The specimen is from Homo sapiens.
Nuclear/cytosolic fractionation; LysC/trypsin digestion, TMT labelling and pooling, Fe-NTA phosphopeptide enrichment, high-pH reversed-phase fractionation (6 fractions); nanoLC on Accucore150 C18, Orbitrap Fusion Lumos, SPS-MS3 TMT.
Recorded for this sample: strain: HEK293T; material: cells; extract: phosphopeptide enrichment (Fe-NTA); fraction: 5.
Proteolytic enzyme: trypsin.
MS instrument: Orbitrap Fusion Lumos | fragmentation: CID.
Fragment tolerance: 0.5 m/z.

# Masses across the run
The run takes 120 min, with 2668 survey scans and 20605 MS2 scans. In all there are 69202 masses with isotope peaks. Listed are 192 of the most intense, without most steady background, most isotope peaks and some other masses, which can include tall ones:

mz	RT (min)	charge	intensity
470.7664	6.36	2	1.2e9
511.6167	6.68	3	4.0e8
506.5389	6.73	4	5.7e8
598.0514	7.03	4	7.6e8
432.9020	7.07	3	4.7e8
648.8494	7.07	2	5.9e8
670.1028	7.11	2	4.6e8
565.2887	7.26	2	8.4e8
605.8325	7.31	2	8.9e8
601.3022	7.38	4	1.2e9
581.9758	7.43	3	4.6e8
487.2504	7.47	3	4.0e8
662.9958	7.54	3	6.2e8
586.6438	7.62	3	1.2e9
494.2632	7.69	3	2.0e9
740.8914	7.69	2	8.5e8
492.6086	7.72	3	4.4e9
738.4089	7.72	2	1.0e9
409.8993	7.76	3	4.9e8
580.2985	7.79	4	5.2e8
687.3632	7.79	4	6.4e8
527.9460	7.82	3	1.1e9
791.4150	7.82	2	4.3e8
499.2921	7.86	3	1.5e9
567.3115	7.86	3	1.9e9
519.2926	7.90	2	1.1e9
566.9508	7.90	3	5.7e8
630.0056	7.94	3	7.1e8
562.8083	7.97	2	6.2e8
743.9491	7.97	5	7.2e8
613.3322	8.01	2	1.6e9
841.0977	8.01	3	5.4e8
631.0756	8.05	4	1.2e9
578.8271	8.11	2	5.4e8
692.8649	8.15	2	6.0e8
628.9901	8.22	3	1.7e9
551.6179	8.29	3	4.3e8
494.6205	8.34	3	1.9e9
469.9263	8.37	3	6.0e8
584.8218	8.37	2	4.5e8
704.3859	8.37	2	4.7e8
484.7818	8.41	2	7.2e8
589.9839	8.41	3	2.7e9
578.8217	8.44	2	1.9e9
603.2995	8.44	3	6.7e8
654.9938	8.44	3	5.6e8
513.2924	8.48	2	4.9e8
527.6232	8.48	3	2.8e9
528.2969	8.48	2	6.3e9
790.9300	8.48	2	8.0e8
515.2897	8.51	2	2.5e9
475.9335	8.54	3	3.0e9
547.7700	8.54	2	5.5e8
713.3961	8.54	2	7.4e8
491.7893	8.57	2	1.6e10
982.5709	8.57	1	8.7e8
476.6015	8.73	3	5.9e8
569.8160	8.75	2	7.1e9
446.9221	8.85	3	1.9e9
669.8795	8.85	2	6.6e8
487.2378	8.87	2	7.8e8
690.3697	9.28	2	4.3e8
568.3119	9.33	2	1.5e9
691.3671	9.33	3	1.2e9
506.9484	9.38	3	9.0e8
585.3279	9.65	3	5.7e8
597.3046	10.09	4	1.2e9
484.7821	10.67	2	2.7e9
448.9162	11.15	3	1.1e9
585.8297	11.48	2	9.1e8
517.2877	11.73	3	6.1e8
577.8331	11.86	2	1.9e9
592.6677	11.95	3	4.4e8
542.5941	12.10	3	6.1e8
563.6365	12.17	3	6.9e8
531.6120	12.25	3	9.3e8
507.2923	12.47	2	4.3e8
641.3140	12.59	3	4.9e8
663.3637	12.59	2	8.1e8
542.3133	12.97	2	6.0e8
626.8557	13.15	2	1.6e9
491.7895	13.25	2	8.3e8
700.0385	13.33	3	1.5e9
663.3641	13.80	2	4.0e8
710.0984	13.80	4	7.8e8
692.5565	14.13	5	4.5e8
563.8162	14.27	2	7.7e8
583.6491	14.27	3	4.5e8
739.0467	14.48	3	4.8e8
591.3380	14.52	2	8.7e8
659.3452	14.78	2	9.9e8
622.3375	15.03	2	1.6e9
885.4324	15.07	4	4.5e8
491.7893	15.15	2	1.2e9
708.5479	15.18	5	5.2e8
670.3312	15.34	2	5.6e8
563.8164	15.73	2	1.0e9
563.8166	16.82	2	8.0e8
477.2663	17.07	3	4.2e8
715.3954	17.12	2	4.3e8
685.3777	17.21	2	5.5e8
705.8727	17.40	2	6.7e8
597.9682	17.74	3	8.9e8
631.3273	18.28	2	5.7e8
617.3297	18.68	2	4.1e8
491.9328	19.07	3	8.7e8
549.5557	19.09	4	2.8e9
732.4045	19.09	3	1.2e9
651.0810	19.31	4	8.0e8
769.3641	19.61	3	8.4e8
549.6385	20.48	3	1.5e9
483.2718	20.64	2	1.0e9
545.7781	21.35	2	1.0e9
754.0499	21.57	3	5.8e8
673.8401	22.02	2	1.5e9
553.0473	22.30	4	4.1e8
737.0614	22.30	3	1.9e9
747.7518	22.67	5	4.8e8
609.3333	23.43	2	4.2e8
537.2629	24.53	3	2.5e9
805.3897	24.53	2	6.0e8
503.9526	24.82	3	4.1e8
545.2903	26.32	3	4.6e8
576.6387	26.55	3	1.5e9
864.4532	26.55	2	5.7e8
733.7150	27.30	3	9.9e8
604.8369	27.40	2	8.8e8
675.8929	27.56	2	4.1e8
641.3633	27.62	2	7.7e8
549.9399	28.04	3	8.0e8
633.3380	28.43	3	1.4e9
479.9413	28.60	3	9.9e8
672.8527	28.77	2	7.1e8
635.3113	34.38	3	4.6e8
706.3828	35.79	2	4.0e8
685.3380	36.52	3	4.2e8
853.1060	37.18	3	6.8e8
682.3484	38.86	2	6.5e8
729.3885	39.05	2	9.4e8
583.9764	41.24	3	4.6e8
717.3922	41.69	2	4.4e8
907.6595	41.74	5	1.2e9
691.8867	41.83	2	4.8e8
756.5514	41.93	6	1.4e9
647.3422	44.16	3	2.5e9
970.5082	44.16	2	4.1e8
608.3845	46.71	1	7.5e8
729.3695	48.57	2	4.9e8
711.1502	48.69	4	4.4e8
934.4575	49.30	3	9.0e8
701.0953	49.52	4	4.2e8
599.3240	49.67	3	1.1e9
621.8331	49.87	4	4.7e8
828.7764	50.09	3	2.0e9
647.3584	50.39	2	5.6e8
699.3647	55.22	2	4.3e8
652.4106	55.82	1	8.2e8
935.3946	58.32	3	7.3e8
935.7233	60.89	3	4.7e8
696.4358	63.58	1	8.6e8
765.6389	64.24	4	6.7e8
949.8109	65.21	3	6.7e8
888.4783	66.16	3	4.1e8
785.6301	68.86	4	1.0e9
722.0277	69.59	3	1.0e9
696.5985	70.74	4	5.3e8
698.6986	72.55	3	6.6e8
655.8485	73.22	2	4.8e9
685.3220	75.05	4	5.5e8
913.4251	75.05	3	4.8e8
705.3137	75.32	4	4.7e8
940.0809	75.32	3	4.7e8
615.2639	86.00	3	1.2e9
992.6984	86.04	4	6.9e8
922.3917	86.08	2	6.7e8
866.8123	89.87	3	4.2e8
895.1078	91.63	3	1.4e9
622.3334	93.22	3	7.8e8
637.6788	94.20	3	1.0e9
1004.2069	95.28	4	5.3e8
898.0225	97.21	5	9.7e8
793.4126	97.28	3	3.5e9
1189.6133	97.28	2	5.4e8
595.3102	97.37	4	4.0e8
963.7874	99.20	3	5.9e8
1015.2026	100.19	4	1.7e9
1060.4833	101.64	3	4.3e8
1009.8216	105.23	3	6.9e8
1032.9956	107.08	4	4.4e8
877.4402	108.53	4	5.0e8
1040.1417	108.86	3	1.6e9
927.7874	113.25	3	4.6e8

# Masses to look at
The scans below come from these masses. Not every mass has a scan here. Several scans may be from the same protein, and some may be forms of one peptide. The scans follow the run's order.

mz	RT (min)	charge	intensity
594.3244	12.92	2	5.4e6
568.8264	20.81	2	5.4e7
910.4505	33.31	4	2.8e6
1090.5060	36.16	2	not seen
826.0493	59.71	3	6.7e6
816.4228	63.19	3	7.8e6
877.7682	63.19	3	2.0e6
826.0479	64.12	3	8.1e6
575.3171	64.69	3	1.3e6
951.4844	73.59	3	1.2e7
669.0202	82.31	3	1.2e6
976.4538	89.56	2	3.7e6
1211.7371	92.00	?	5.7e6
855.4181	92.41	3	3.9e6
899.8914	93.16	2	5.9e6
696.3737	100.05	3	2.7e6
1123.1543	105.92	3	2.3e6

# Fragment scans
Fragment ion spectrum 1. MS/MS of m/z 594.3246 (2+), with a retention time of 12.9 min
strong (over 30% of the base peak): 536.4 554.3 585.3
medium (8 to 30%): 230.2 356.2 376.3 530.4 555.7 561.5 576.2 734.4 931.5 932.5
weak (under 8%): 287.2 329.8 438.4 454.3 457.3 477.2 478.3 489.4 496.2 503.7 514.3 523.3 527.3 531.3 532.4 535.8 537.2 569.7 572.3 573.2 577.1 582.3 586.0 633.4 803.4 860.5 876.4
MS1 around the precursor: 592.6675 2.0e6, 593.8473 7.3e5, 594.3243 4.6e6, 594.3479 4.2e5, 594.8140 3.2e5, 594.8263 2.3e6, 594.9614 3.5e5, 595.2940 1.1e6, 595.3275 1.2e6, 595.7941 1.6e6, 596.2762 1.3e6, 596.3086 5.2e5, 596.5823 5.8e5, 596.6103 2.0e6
Best match: (+229.16)-GS(+79.97)TGSLK(+229.16)
Probability: 99%
From: Calmodulin-regulated spectrin-associated protein 3 (CAMSAP3, Q9P1Y5)
Ions assigned:
287.2 b1
356.2 b2-H3PO4
376.3 y1
454.3 b2
457.3 b3-H3PO4
489.4 y2
514.3 b4-H3PO4
527.3 a3
576.2 y3
577.1 y3 13C
585.3 parent-H2O++
633.4 y4
734.4 y5
803.4 y6-H3PO4

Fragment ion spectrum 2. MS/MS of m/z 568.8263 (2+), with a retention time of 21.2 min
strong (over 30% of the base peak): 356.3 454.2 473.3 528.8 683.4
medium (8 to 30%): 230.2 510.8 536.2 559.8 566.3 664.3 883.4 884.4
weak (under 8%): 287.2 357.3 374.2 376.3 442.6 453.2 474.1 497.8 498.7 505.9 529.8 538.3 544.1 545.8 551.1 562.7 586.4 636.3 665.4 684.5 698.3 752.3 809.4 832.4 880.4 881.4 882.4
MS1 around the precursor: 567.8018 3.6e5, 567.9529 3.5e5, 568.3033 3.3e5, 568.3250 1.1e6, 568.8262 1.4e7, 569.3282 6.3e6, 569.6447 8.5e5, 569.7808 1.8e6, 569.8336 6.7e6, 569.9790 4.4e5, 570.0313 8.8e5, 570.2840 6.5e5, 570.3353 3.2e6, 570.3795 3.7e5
Best match: unassigned

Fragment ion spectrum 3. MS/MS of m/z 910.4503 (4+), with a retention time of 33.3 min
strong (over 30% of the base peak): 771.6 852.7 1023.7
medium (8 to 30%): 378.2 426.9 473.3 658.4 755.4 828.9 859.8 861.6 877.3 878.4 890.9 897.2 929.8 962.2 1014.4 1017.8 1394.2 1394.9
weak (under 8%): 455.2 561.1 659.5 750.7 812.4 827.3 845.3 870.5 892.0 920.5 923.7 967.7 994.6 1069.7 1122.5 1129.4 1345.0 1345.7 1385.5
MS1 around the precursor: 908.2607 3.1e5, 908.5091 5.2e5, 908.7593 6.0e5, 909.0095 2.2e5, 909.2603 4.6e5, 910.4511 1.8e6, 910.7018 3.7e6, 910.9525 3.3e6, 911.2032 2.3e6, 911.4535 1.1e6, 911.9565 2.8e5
Best match: (+229.16)-SSS(+79.97)PAGETEGDREPQARPGEGTAPLPPPGQK(+229.16)
Probability: 45%
Lower-ranked matches: (+229.16)-SSSPAGET(+79.97)EGDREPQARPGEGTAPLPPPGQK(+229.16) - 20%; (+229.16)-SS(+79.97)SPAGETEGDREPQARPGEGTAPLPPPGQK(+229.16) - 10%; (+229.16)-S(+79.97)SSPAGETEGDREPQARPGEGTAPLPPPGQK(+229.16) - 10%
Localization is not certain.
From: Death-inducer obliterator 1 (DIDO1, Q9BTC0)
Ions assigned, taking the likeliest candidate:
378.2 y5++
426.9 y6++
473.3 b3-H3PO4
561.1 y3
658.4 y4
659.5 y4 13C
750.7 b20-H3PO4+++
755.4 y5
771.6 y20+++
828.9 y22+++
852.7 y6
859.8 b23+++ or b24-H3PO4+++
870.5 b15-H3PO4++
929.8 b25+++ or b26-H3PO4+++
962.2 b26+++ or b27-H3PO4+++
967.7 y26+++
1014.4 y18++
1023.7 y28+++
1069.7 y19-H2O++
1345.0 b25-H3PO4++
1394.2 b25++ or b26-H3PO4++

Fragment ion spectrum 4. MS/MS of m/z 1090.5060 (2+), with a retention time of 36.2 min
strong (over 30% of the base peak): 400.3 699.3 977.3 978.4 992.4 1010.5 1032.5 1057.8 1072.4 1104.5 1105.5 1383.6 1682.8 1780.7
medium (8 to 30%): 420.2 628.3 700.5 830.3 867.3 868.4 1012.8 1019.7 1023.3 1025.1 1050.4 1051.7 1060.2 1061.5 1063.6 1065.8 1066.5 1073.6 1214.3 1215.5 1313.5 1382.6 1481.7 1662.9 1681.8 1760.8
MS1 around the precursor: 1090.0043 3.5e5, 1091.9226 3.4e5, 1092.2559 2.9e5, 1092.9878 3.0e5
Best match: (+229.16)-AVPMAPAPAS(+79.97)PGSSNDSSAR isolated at M+1
Probability: 65%
Lower-ranked matches: (+229.16)-AVPMAPAPASPGS(+79.97)SN(+0.98)DSSAR - 20%; (+229.16)-AVPMAPAPASPGSS(+79.97)NDSSAR isolated at M+1 - 5%; (+229.16)-AVPMAPAPASPGS(+79.97)SNDSSAR isolated at M+1 - 5%
From: Microtubule-associated protein 1S (MAP1S, Q66K74)
Ions assigned, taking the likeliest candidate:
400.3 b2
420.2 y4
628.3 b4
699.3 b5
867.3 b7
977.3 y10
978.4 y10 13C
1104.5 b10-H3PO4
1214.3 y13-H3PO4
1215.5 y12
1382.6 y15-H3PO4
1383.6 y14
1681.8 y18-H3PO4
1682.8 y17
1780.7 y19-H3PO4

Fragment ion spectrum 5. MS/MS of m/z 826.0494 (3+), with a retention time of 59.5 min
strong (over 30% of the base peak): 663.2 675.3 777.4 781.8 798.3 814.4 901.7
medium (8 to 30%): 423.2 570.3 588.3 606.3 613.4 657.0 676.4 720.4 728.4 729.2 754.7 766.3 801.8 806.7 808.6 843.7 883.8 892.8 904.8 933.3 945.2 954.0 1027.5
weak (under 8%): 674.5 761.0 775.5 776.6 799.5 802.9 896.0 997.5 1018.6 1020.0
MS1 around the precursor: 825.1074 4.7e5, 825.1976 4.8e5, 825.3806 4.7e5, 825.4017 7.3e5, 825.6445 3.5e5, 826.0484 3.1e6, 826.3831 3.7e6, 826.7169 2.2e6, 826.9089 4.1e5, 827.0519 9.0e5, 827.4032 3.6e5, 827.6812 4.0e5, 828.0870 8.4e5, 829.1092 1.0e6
Best match: (+229.16)-GTEASPPQNNSGSSS(+79.97)PVFTFR
Probability: 70%
Lower-ranked matches: (+229.16)-GTEASPPQNNS(+79.97)GSSSPVFTFR - 5%; (+229.16)-GTEASPPQNNSGSS(+79.97)SPVFTFR - 5%
Localization is not certain.
From: Calmodulin-regulated spectrin-associated protein 3 (CAMSAP3, Q9P1Y5)
Ions assigned, taking the likeliest candidate:
423.2 y3
570.3 y4
588.3 b4
613.4 b10++
657.0 b11++
675.3 b5
676.4 b5 13C
766.3 y6
901.7 y16++
904.8 b16++ or b17-H3PO4++
933.3 y7
945.2 y17++ or b17-H2O++
954.0 b17++
997.5 b8
1018.6 b18-H2O++
1027.5 b18++

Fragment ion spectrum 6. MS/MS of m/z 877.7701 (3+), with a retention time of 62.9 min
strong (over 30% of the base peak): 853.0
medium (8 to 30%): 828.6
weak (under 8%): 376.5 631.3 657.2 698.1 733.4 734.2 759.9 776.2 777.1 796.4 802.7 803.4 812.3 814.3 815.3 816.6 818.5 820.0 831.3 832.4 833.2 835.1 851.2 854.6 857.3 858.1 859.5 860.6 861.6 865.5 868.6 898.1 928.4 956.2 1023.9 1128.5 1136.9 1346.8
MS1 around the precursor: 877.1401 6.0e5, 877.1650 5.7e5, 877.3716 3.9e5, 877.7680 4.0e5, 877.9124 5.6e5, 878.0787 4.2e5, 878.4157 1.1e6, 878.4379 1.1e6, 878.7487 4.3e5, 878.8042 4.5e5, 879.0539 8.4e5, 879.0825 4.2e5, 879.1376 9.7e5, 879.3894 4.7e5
Best match: (+229.16)-NHS(+79.97)PSPPVTPTGAAPSLAS(+79.97)PK(+229.16)
Probability: 20%
Lower-ranked matches: (+229.16)-NHS(+79.97)PS(+79.97)PPVTPTGAAPSLASPK(+229.16) - 20%; (+229.16)-NHS(+79.97)PSPPVT(+79.97)PTGAAPSLASPK(+229.16) - 15%; (+229.16)-NHS(+79.97)PSPPVTPTGAAPS(+79.97)LASPK(+229.16) - 15%
Localization is not certain.
From: Isoform 2 of NHS-like protein 1 (NHSL1, Q5SYE7-2) (or a close relative), if the peptide is right
Ions assigned, taking the likeliest candidate:
631.3 b3-NH3
734.2 b5-H3PO4
777.1 b13++
814.3 b5-H2O
832.4 b5
928.4 b7-H3PO4
1128.5 b9-H3PO4

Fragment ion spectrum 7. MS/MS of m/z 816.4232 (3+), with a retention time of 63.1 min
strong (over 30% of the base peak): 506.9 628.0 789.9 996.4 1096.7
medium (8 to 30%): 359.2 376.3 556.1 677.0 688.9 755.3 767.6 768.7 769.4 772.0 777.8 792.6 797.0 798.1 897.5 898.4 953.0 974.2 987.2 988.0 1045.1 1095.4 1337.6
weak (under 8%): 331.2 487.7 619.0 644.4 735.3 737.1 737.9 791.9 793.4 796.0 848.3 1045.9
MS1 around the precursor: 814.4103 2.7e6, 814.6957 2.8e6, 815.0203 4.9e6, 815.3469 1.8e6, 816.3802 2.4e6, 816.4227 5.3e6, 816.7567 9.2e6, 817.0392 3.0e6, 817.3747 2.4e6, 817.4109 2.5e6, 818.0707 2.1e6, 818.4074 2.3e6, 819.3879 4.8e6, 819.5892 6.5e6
Best match: (+229.16)-EPVVTPQDLEGPGRAES(+79.97)K(+229.16)
Probability: 99%
From: Microtubule-associated protein 1S (MAP1S, Q66K74)
Ions assigned:
331.2 a1
359.2 b1
376.3 y1
506.9 y8-H3PO4++
556.1 y8++
628.0 y10-H3PO4++
677.0 y10++
688.9 b11-H2O++
755.3 b5
789.9 y12-NH3++ or y12-H2O++
848.3 y14-H3PO4++
897.5 y14++
953.0 b16++
996.4 y16++
1045.1 y17++
1095.4 b8
1337.6 b10

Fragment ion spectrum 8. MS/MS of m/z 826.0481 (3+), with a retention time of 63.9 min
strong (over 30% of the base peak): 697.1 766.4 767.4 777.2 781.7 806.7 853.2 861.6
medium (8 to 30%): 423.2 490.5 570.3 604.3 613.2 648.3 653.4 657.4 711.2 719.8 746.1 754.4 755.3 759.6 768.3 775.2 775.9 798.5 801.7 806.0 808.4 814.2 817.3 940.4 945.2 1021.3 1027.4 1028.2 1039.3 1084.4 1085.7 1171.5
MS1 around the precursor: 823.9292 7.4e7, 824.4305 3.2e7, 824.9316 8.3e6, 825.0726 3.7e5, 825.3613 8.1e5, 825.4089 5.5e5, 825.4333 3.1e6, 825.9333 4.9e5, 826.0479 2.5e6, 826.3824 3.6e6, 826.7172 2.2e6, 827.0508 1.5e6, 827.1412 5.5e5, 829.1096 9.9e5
Best match: (+229.16)-GTEAS(+79.97)PPQNNSGSSSPVFTFR
Probability: 90%
Lower-ranked matches: (+229.16)-GT(+79.97)EASPPQNNSGSSSPVFTFR - 10%
Localization is not certain.
From: Calmodulin-regulated spectrin-associated protein 3 (CAMSAP3, Q9P1Y5)
Ions assigned, taking the likeliest candidate:
423.2 y3
570.3 y4
604.3 b10-H3PO4++
653.4 b10++
657.4 b5-H3PO4
697.1 b11++
719.8 b13-H3PO4++
754.4 b6-H3PO4
766.4 y6
806.7 b15-H3PO4++
853.2 y7
861.6 y16++
940.4 y8
1027.4 y9
1084.4 y10
1171.5 y11

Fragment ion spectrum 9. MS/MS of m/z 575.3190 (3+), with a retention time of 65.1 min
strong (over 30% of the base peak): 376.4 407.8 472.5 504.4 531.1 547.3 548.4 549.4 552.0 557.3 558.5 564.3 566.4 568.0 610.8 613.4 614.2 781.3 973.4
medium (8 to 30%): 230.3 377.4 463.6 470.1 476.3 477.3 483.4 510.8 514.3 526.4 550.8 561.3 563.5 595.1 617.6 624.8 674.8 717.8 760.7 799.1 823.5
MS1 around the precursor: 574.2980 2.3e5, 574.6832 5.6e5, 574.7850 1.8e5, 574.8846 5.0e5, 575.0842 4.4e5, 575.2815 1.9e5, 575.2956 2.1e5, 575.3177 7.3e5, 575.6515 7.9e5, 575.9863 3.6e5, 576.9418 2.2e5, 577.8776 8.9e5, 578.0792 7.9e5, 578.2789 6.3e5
Best match: (+229.16)-TIT(+79.97)GVPDNIQK(+229.16)
Probability: 30%
Lower-ranked matches: (+229.16)-T(+79.97)ITGVPDNIQK(+229.16) - 10%
Localization is not certain.
From: Isoform 2 of NHS-like protein 1 (NHSL1, Q5SYE7-2), if the peptide is right
Ions assigned, taking the likeliest candidate:
376.4 y1
377.4 y1 13C
472.5 y6++
504.4 y2
550.8 y8++
610.8 b9++
617.6 y3
674.8 b10++
781.3 b5

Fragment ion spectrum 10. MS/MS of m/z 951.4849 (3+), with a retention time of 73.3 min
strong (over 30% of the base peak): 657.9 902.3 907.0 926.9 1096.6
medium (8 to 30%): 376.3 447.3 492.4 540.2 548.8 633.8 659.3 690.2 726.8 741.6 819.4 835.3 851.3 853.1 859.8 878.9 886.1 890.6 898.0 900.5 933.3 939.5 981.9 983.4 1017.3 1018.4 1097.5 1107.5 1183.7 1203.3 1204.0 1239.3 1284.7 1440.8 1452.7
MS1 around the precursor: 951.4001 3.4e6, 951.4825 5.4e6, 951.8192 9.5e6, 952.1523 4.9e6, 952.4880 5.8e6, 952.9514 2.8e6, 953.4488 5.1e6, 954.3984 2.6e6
Best match: (+229.16)-LGSTAPQVLSTSS(+79.97)PAQQAENEAK(+229.16)
Probability: 65%
Lower-ranked matches: (+229.16)-LGSTAPQVLSTS(+79.97)SPAQQAENEAK(+229.16) - 25%; (+229.16)-LGSTAPQVLST(+79.97)SSPAQQAENEAK(+229.16) - 5%
Localization is not certain.
From: NSFL1 cofactor p47 (NSFL1C, Q9UNZ2)
Ions assigned, taking the likeliest candidate:
376.3 y1
447.3 y2
492.4 b8++
633.8 b11-H2O++
657.9 y10++
659.3 b5
690.2 y4
741.6 y11++
819.4 y5
835.3 y13++
878.9 y14++
890.6 y6
926.9 y15-NH3++ or y15-H2O++
933.3 b17-H3PO4++
981.9 b17++
983.4 b8
1017.3 b18++
1018.4 y7
1096.6 b9
1183.7 b10 or y20++
1203.3 b21++
1239.3 b22++
1284.7 b11
1440.8 b13-H3PO4

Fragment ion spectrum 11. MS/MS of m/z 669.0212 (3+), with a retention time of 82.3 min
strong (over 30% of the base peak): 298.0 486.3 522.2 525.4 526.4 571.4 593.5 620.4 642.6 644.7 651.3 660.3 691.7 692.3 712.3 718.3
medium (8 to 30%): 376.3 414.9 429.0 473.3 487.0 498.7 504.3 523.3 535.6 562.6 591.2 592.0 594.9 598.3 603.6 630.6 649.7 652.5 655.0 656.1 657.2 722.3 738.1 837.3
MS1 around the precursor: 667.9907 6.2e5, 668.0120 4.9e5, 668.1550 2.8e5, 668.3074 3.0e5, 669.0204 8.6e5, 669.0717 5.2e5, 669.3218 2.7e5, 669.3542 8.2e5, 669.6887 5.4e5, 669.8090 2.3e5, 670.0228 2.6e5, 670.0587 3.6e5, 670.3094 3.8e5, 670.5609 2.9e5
Best match: (+229.16)-VLT(+79.97)PPHDVDSLPHLR
Probability: 75%
From: Calmodulin-regulated spectrin-associated protein 3 (CAMSAP3, Q9P1Y5), if the peptide is right
Ions assigned:
486.3 b7-H3PO4++
504.3 y4-H2O
522.2 y4
523.3 y4 13C
535.6 b8-H3PO4++ or b7++
593.5 b9-H3PO4++
594.9 y10++
642.6 b9++
691.7 y12++
722.3 y6
837.3 y7

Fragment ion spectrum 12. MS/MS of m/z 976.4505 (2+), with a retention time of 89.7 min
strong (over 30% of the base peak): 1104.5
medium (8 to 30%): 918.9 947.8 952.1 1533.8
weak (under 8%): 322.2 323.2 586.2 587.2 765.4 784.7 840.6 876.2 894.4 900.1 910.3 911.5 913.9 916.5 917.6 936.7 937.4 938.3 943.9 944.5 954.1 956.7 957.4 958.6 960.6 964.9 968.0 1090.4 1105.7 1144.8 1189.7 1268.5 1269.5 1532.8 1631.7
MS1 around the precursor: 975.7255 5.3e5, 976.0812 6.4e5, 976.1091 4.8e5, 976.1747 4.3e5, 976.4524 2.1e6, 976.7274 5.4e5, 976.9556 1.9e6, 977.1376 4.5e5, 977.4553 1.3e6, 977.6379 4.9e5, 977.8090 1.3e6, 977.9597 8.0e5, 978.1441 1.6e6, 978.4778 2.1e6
Best match: (+229.16)-LQDS(+79.97)FASETNLDFR
Probability: 55%
Lower-ranked matches: (+229.16)-LQDSFAS(+79.97)ETNLDFR - 35%
Localization is not certain.
From: Nuclear pore complex protein Nup205 (NUP205, Q92621)
Ions assigned, taking the likeliest candidate:
322.2 y2
586.2 b3
587.2 b3 13C
765.4 y6
894.4 y7
960.6 b7-H3PO4
1268.5 y11-H3PO4
1532.8 b12-H3PO4

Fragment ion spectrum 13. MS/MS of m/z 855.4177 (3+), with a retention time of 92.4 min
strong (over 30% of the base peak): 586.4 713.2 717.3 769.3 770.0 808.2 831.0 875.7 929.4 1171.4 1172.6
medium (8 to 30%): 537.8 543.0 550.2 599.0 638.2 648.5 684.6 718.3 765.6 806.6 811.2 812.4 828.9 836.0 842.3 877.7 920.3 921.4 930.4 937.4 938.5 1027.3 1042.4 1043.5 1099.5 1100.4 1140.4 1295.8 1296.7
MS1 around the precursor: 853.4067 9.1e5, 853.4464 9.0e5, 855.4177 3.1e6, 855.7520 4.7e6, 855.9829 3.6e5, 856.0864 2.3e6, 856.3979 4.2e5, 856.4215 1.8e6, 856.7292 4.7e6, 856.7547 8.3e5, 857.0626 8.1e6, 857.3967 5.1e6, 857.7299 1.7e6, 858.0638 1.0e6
Best match: (+229.16)-AVTFS(+79.97)PDLGPVPHEGLGEYNR
Probability: 90%
Lower-ranked matches: (+229.16)-AVT(+79.97)FSPDLGPVPHEGLGEYNR - 10%
Localization is not certain.
From: Calmodulin-regulated spectrin-associated protein 3 (CAMSAP3, Q9P1Y5)
Ions assigned, taking the likeliest candidate:
537.8 y9++
586.4 y10++
599.0 b10-H3PO4++
638.2 y5
648.5 b11-H3PO4++
684.6 y12++
713.2 y13++
717.3 b5-H3PO4
718.3 b5-H3PO4 13C
765.6 b13-H3PO4++
769.3 y14++
808.2 y7
875.7 y16++
920.3 y8-NH3
929.4 b7-H3PO4
930.4 b7-H3PO4 13C
937.4 y8
938.5 y8 13C
1027.3 b7
1099.5 b9-H3PO4
1100.4 b9-H3PO4 13C
1140.4 b8
1171.4 y10
1172.6 y10 13C

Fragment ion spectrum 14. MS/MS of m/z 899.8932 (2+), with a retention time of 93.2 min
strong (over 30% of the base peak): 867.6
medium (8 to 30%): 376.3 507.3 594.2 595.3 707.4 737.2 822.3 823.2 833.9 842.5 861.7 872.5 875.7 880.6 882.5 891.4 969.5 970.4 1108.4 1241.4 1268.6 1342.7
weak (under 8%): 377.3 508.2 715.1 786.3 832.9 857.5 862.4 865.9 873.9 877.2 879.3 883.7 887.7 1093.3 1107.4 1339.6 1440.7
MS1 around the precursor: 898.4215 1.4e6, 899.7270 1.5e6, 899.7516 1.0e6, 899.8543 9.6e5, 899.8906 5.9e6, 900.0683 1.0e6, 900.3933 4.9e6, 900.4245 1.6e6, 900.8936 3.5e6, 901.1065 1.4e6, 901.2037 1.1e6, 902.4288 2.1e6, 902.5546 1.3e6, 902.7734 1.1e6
Best match: unidentified

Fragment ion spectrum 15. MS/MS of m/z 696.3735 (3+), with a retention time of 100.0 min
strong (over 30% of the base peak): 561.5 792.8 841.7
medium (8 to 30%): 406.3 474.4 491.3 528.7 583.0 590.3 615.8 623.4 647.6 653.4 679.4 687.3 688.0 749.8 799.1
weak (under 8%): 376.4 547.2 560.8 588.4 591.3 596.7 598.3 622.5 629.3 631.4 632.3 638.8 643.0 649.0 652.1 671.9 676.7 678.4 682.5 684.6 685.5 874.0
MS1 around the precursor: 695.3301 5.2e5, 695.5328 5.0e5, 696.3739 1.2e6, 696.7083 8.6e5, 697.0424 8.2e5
Best match: (+42.01)-SLYPS(+79.97)LEDLK(+229.16)VDK(+229.16)
Probability: 98%
From: Syntenin-1 (SDCBP, O00560)
Ions assigned:
376.4 y1
406.3 b3
474.4 y4++ or y2-NH3
491.3 y2
561.5 y10+++
588.4 y6++
590.3 y3
591.3 y3 13C
615.8 y11+++
749.8 b10++ or b11-H3PO4++
792.8 y9++ or y10-H3PO4++
799.1 b11++
841.7 y10++
874.0 y11-H3PO4++

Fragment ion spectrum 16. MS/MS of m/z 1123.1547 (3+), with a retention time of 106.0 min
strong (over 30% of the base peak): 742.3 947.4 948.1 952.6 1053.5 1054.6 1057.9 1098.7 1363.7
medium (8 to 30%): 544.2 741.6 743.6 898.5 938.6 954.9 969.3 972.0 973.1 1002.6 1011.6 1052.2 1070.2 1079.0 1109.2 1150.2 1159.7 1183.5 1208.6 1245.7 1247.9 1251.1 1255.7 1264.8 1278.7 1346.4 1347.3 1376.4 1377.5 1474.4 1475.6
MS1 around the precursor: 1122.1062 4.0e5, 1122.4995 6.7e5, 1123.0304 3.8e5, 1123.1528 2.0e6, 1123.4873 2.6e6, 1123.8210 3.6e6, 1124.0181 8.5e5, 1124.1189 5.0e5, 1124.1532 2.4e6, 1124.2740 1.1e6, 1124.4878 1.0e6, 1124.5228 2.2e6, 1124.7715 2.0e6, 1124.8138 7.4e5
Best match: (+229.16)-EANPTPLTPGASSLSQLGAYLDSDDS(+79.97)NGS(+79.97)N
Probability: 40%
Lower-ranked matches: (+229.16)-EANPTPLTPGASSLSQLGAYLDS(+79.97)DDSNGS(+79.97)N - 25%; (+229.16)-EANPTPLTPGASSLSQLGAYLDS(+79.97)DDS(+79.97)NGSN - 20%
Localization is not certain.
From: Splicing factor YJU2 (YJU2, Q9BW85)
Ions assigned, taking the likeliest candidate:
544.2 b3
742.3 b5
938.6 b17-H2O++
947.4 b17++
952.6 b7
1002.6 b19-H2O++
1011.6 b19++
1052.2 y9-H2O
1053.5 b8
1054.6 b8 13C
1070.2 y9
1251.1 b23++
1278.7 b11
1346.4 y11
1347.3 y11 13C
1376.4 y13-H3PO4
1377.5 y13-H3PO4 13C
1474.4 y13

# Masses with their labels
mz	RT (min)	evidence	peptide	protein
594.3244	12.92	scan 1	(+229.16)-GS(+79.97)TGSLK(+229.16)	CAMSAP3
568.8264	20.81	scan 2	unknown	-
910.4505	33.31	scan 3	(+229.16)-SSS(+79.97)PAGETEGDREPQARPGEGTAPLPPPGQK(+229.16) (site uncertain)	DIDO1
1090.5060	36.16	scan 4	(+229.16)-AVPMAPAPAS(+79.97)PGSSNDSSAR isolated at M+1 (modification uncertain)	MAP1S
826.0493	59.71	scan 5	(+229.16)-GTEASPPQNNSGSSS(+79.97)PVFTFR (site uncertain)	CAMSAP3
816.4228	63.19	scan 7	(+229.16)-EPVVTPQDLEGPGRAES(+79.97)K(+229.16)	MAP1S
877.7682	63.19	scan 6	(+229.16)-NHS(+79.97)PSPPVTPTGAAPSLAS(+79.97)PK(+229.16) (only a guess)	NHSL1 (or a close relative), if the peptide is right
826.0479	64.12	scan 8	(+229.16)-GTEAS(+79.97)PPQNNSGSSSPVFTFR (site uncertain)	CAMSAP3
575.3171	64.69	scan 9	(+229.16)-TIT(+79.97)GVPDNIQK(+229.16) (only a guess)	NHSL1, if the peptide is right
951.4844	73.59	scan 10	(+229.16)-LGSTAPQVLSTSS(+79.97)PAQQAENEAK(+229.16) (site uncertain)	NSFL1C
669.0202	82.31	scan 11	(+229.16)-VLT(+79.97)PPHDVDSLPHLR (uncertain)	CAMSAP3, if the peptide is right
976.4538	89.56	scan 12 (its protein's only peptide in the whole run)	(+229.16)-LQDS(+79.97)FASETNLDFR (site uncertain)	NUP205 (rests on one peptide)
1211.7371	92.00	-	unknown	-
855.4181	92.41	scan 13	(+229.16)-AVTFS(+79.97)PDLGPVPHEGLGEYNR (site uncertain)	CAMSAP3
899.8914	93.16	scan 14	unknown	-
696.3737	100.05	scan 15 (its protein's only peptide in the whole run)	(+42.01)-SLYPS(+79.97)LEDLK(+229.16)VDK(+229.16)	SDCBP (rests on one peptide)
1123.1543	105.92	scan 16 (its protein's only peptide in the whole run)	(+229.16)-EANPTPLTPGASSLSQLGAYLDSDDS(+79.97)NGS(+79.97)N (site uncertain)	YJU2 (rests on one peptide)

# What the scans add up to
- Scans 1, 5, 8 and 13: 3 peptides of Calmodulin-regulated spectrin-associated protein 3 (CAMSAP3, Q9P1Y5). These scans cover residues 337-357, 372-378 and 681-701 of its 1249 residues. Scan 11 may belong here too.
- Scans 4 and 7: 2 peptides of Microtubule-associated protein 1S (MAP1S, Q66K74). These scans cover residues 456-473 and 750-769 of its 1059 residues.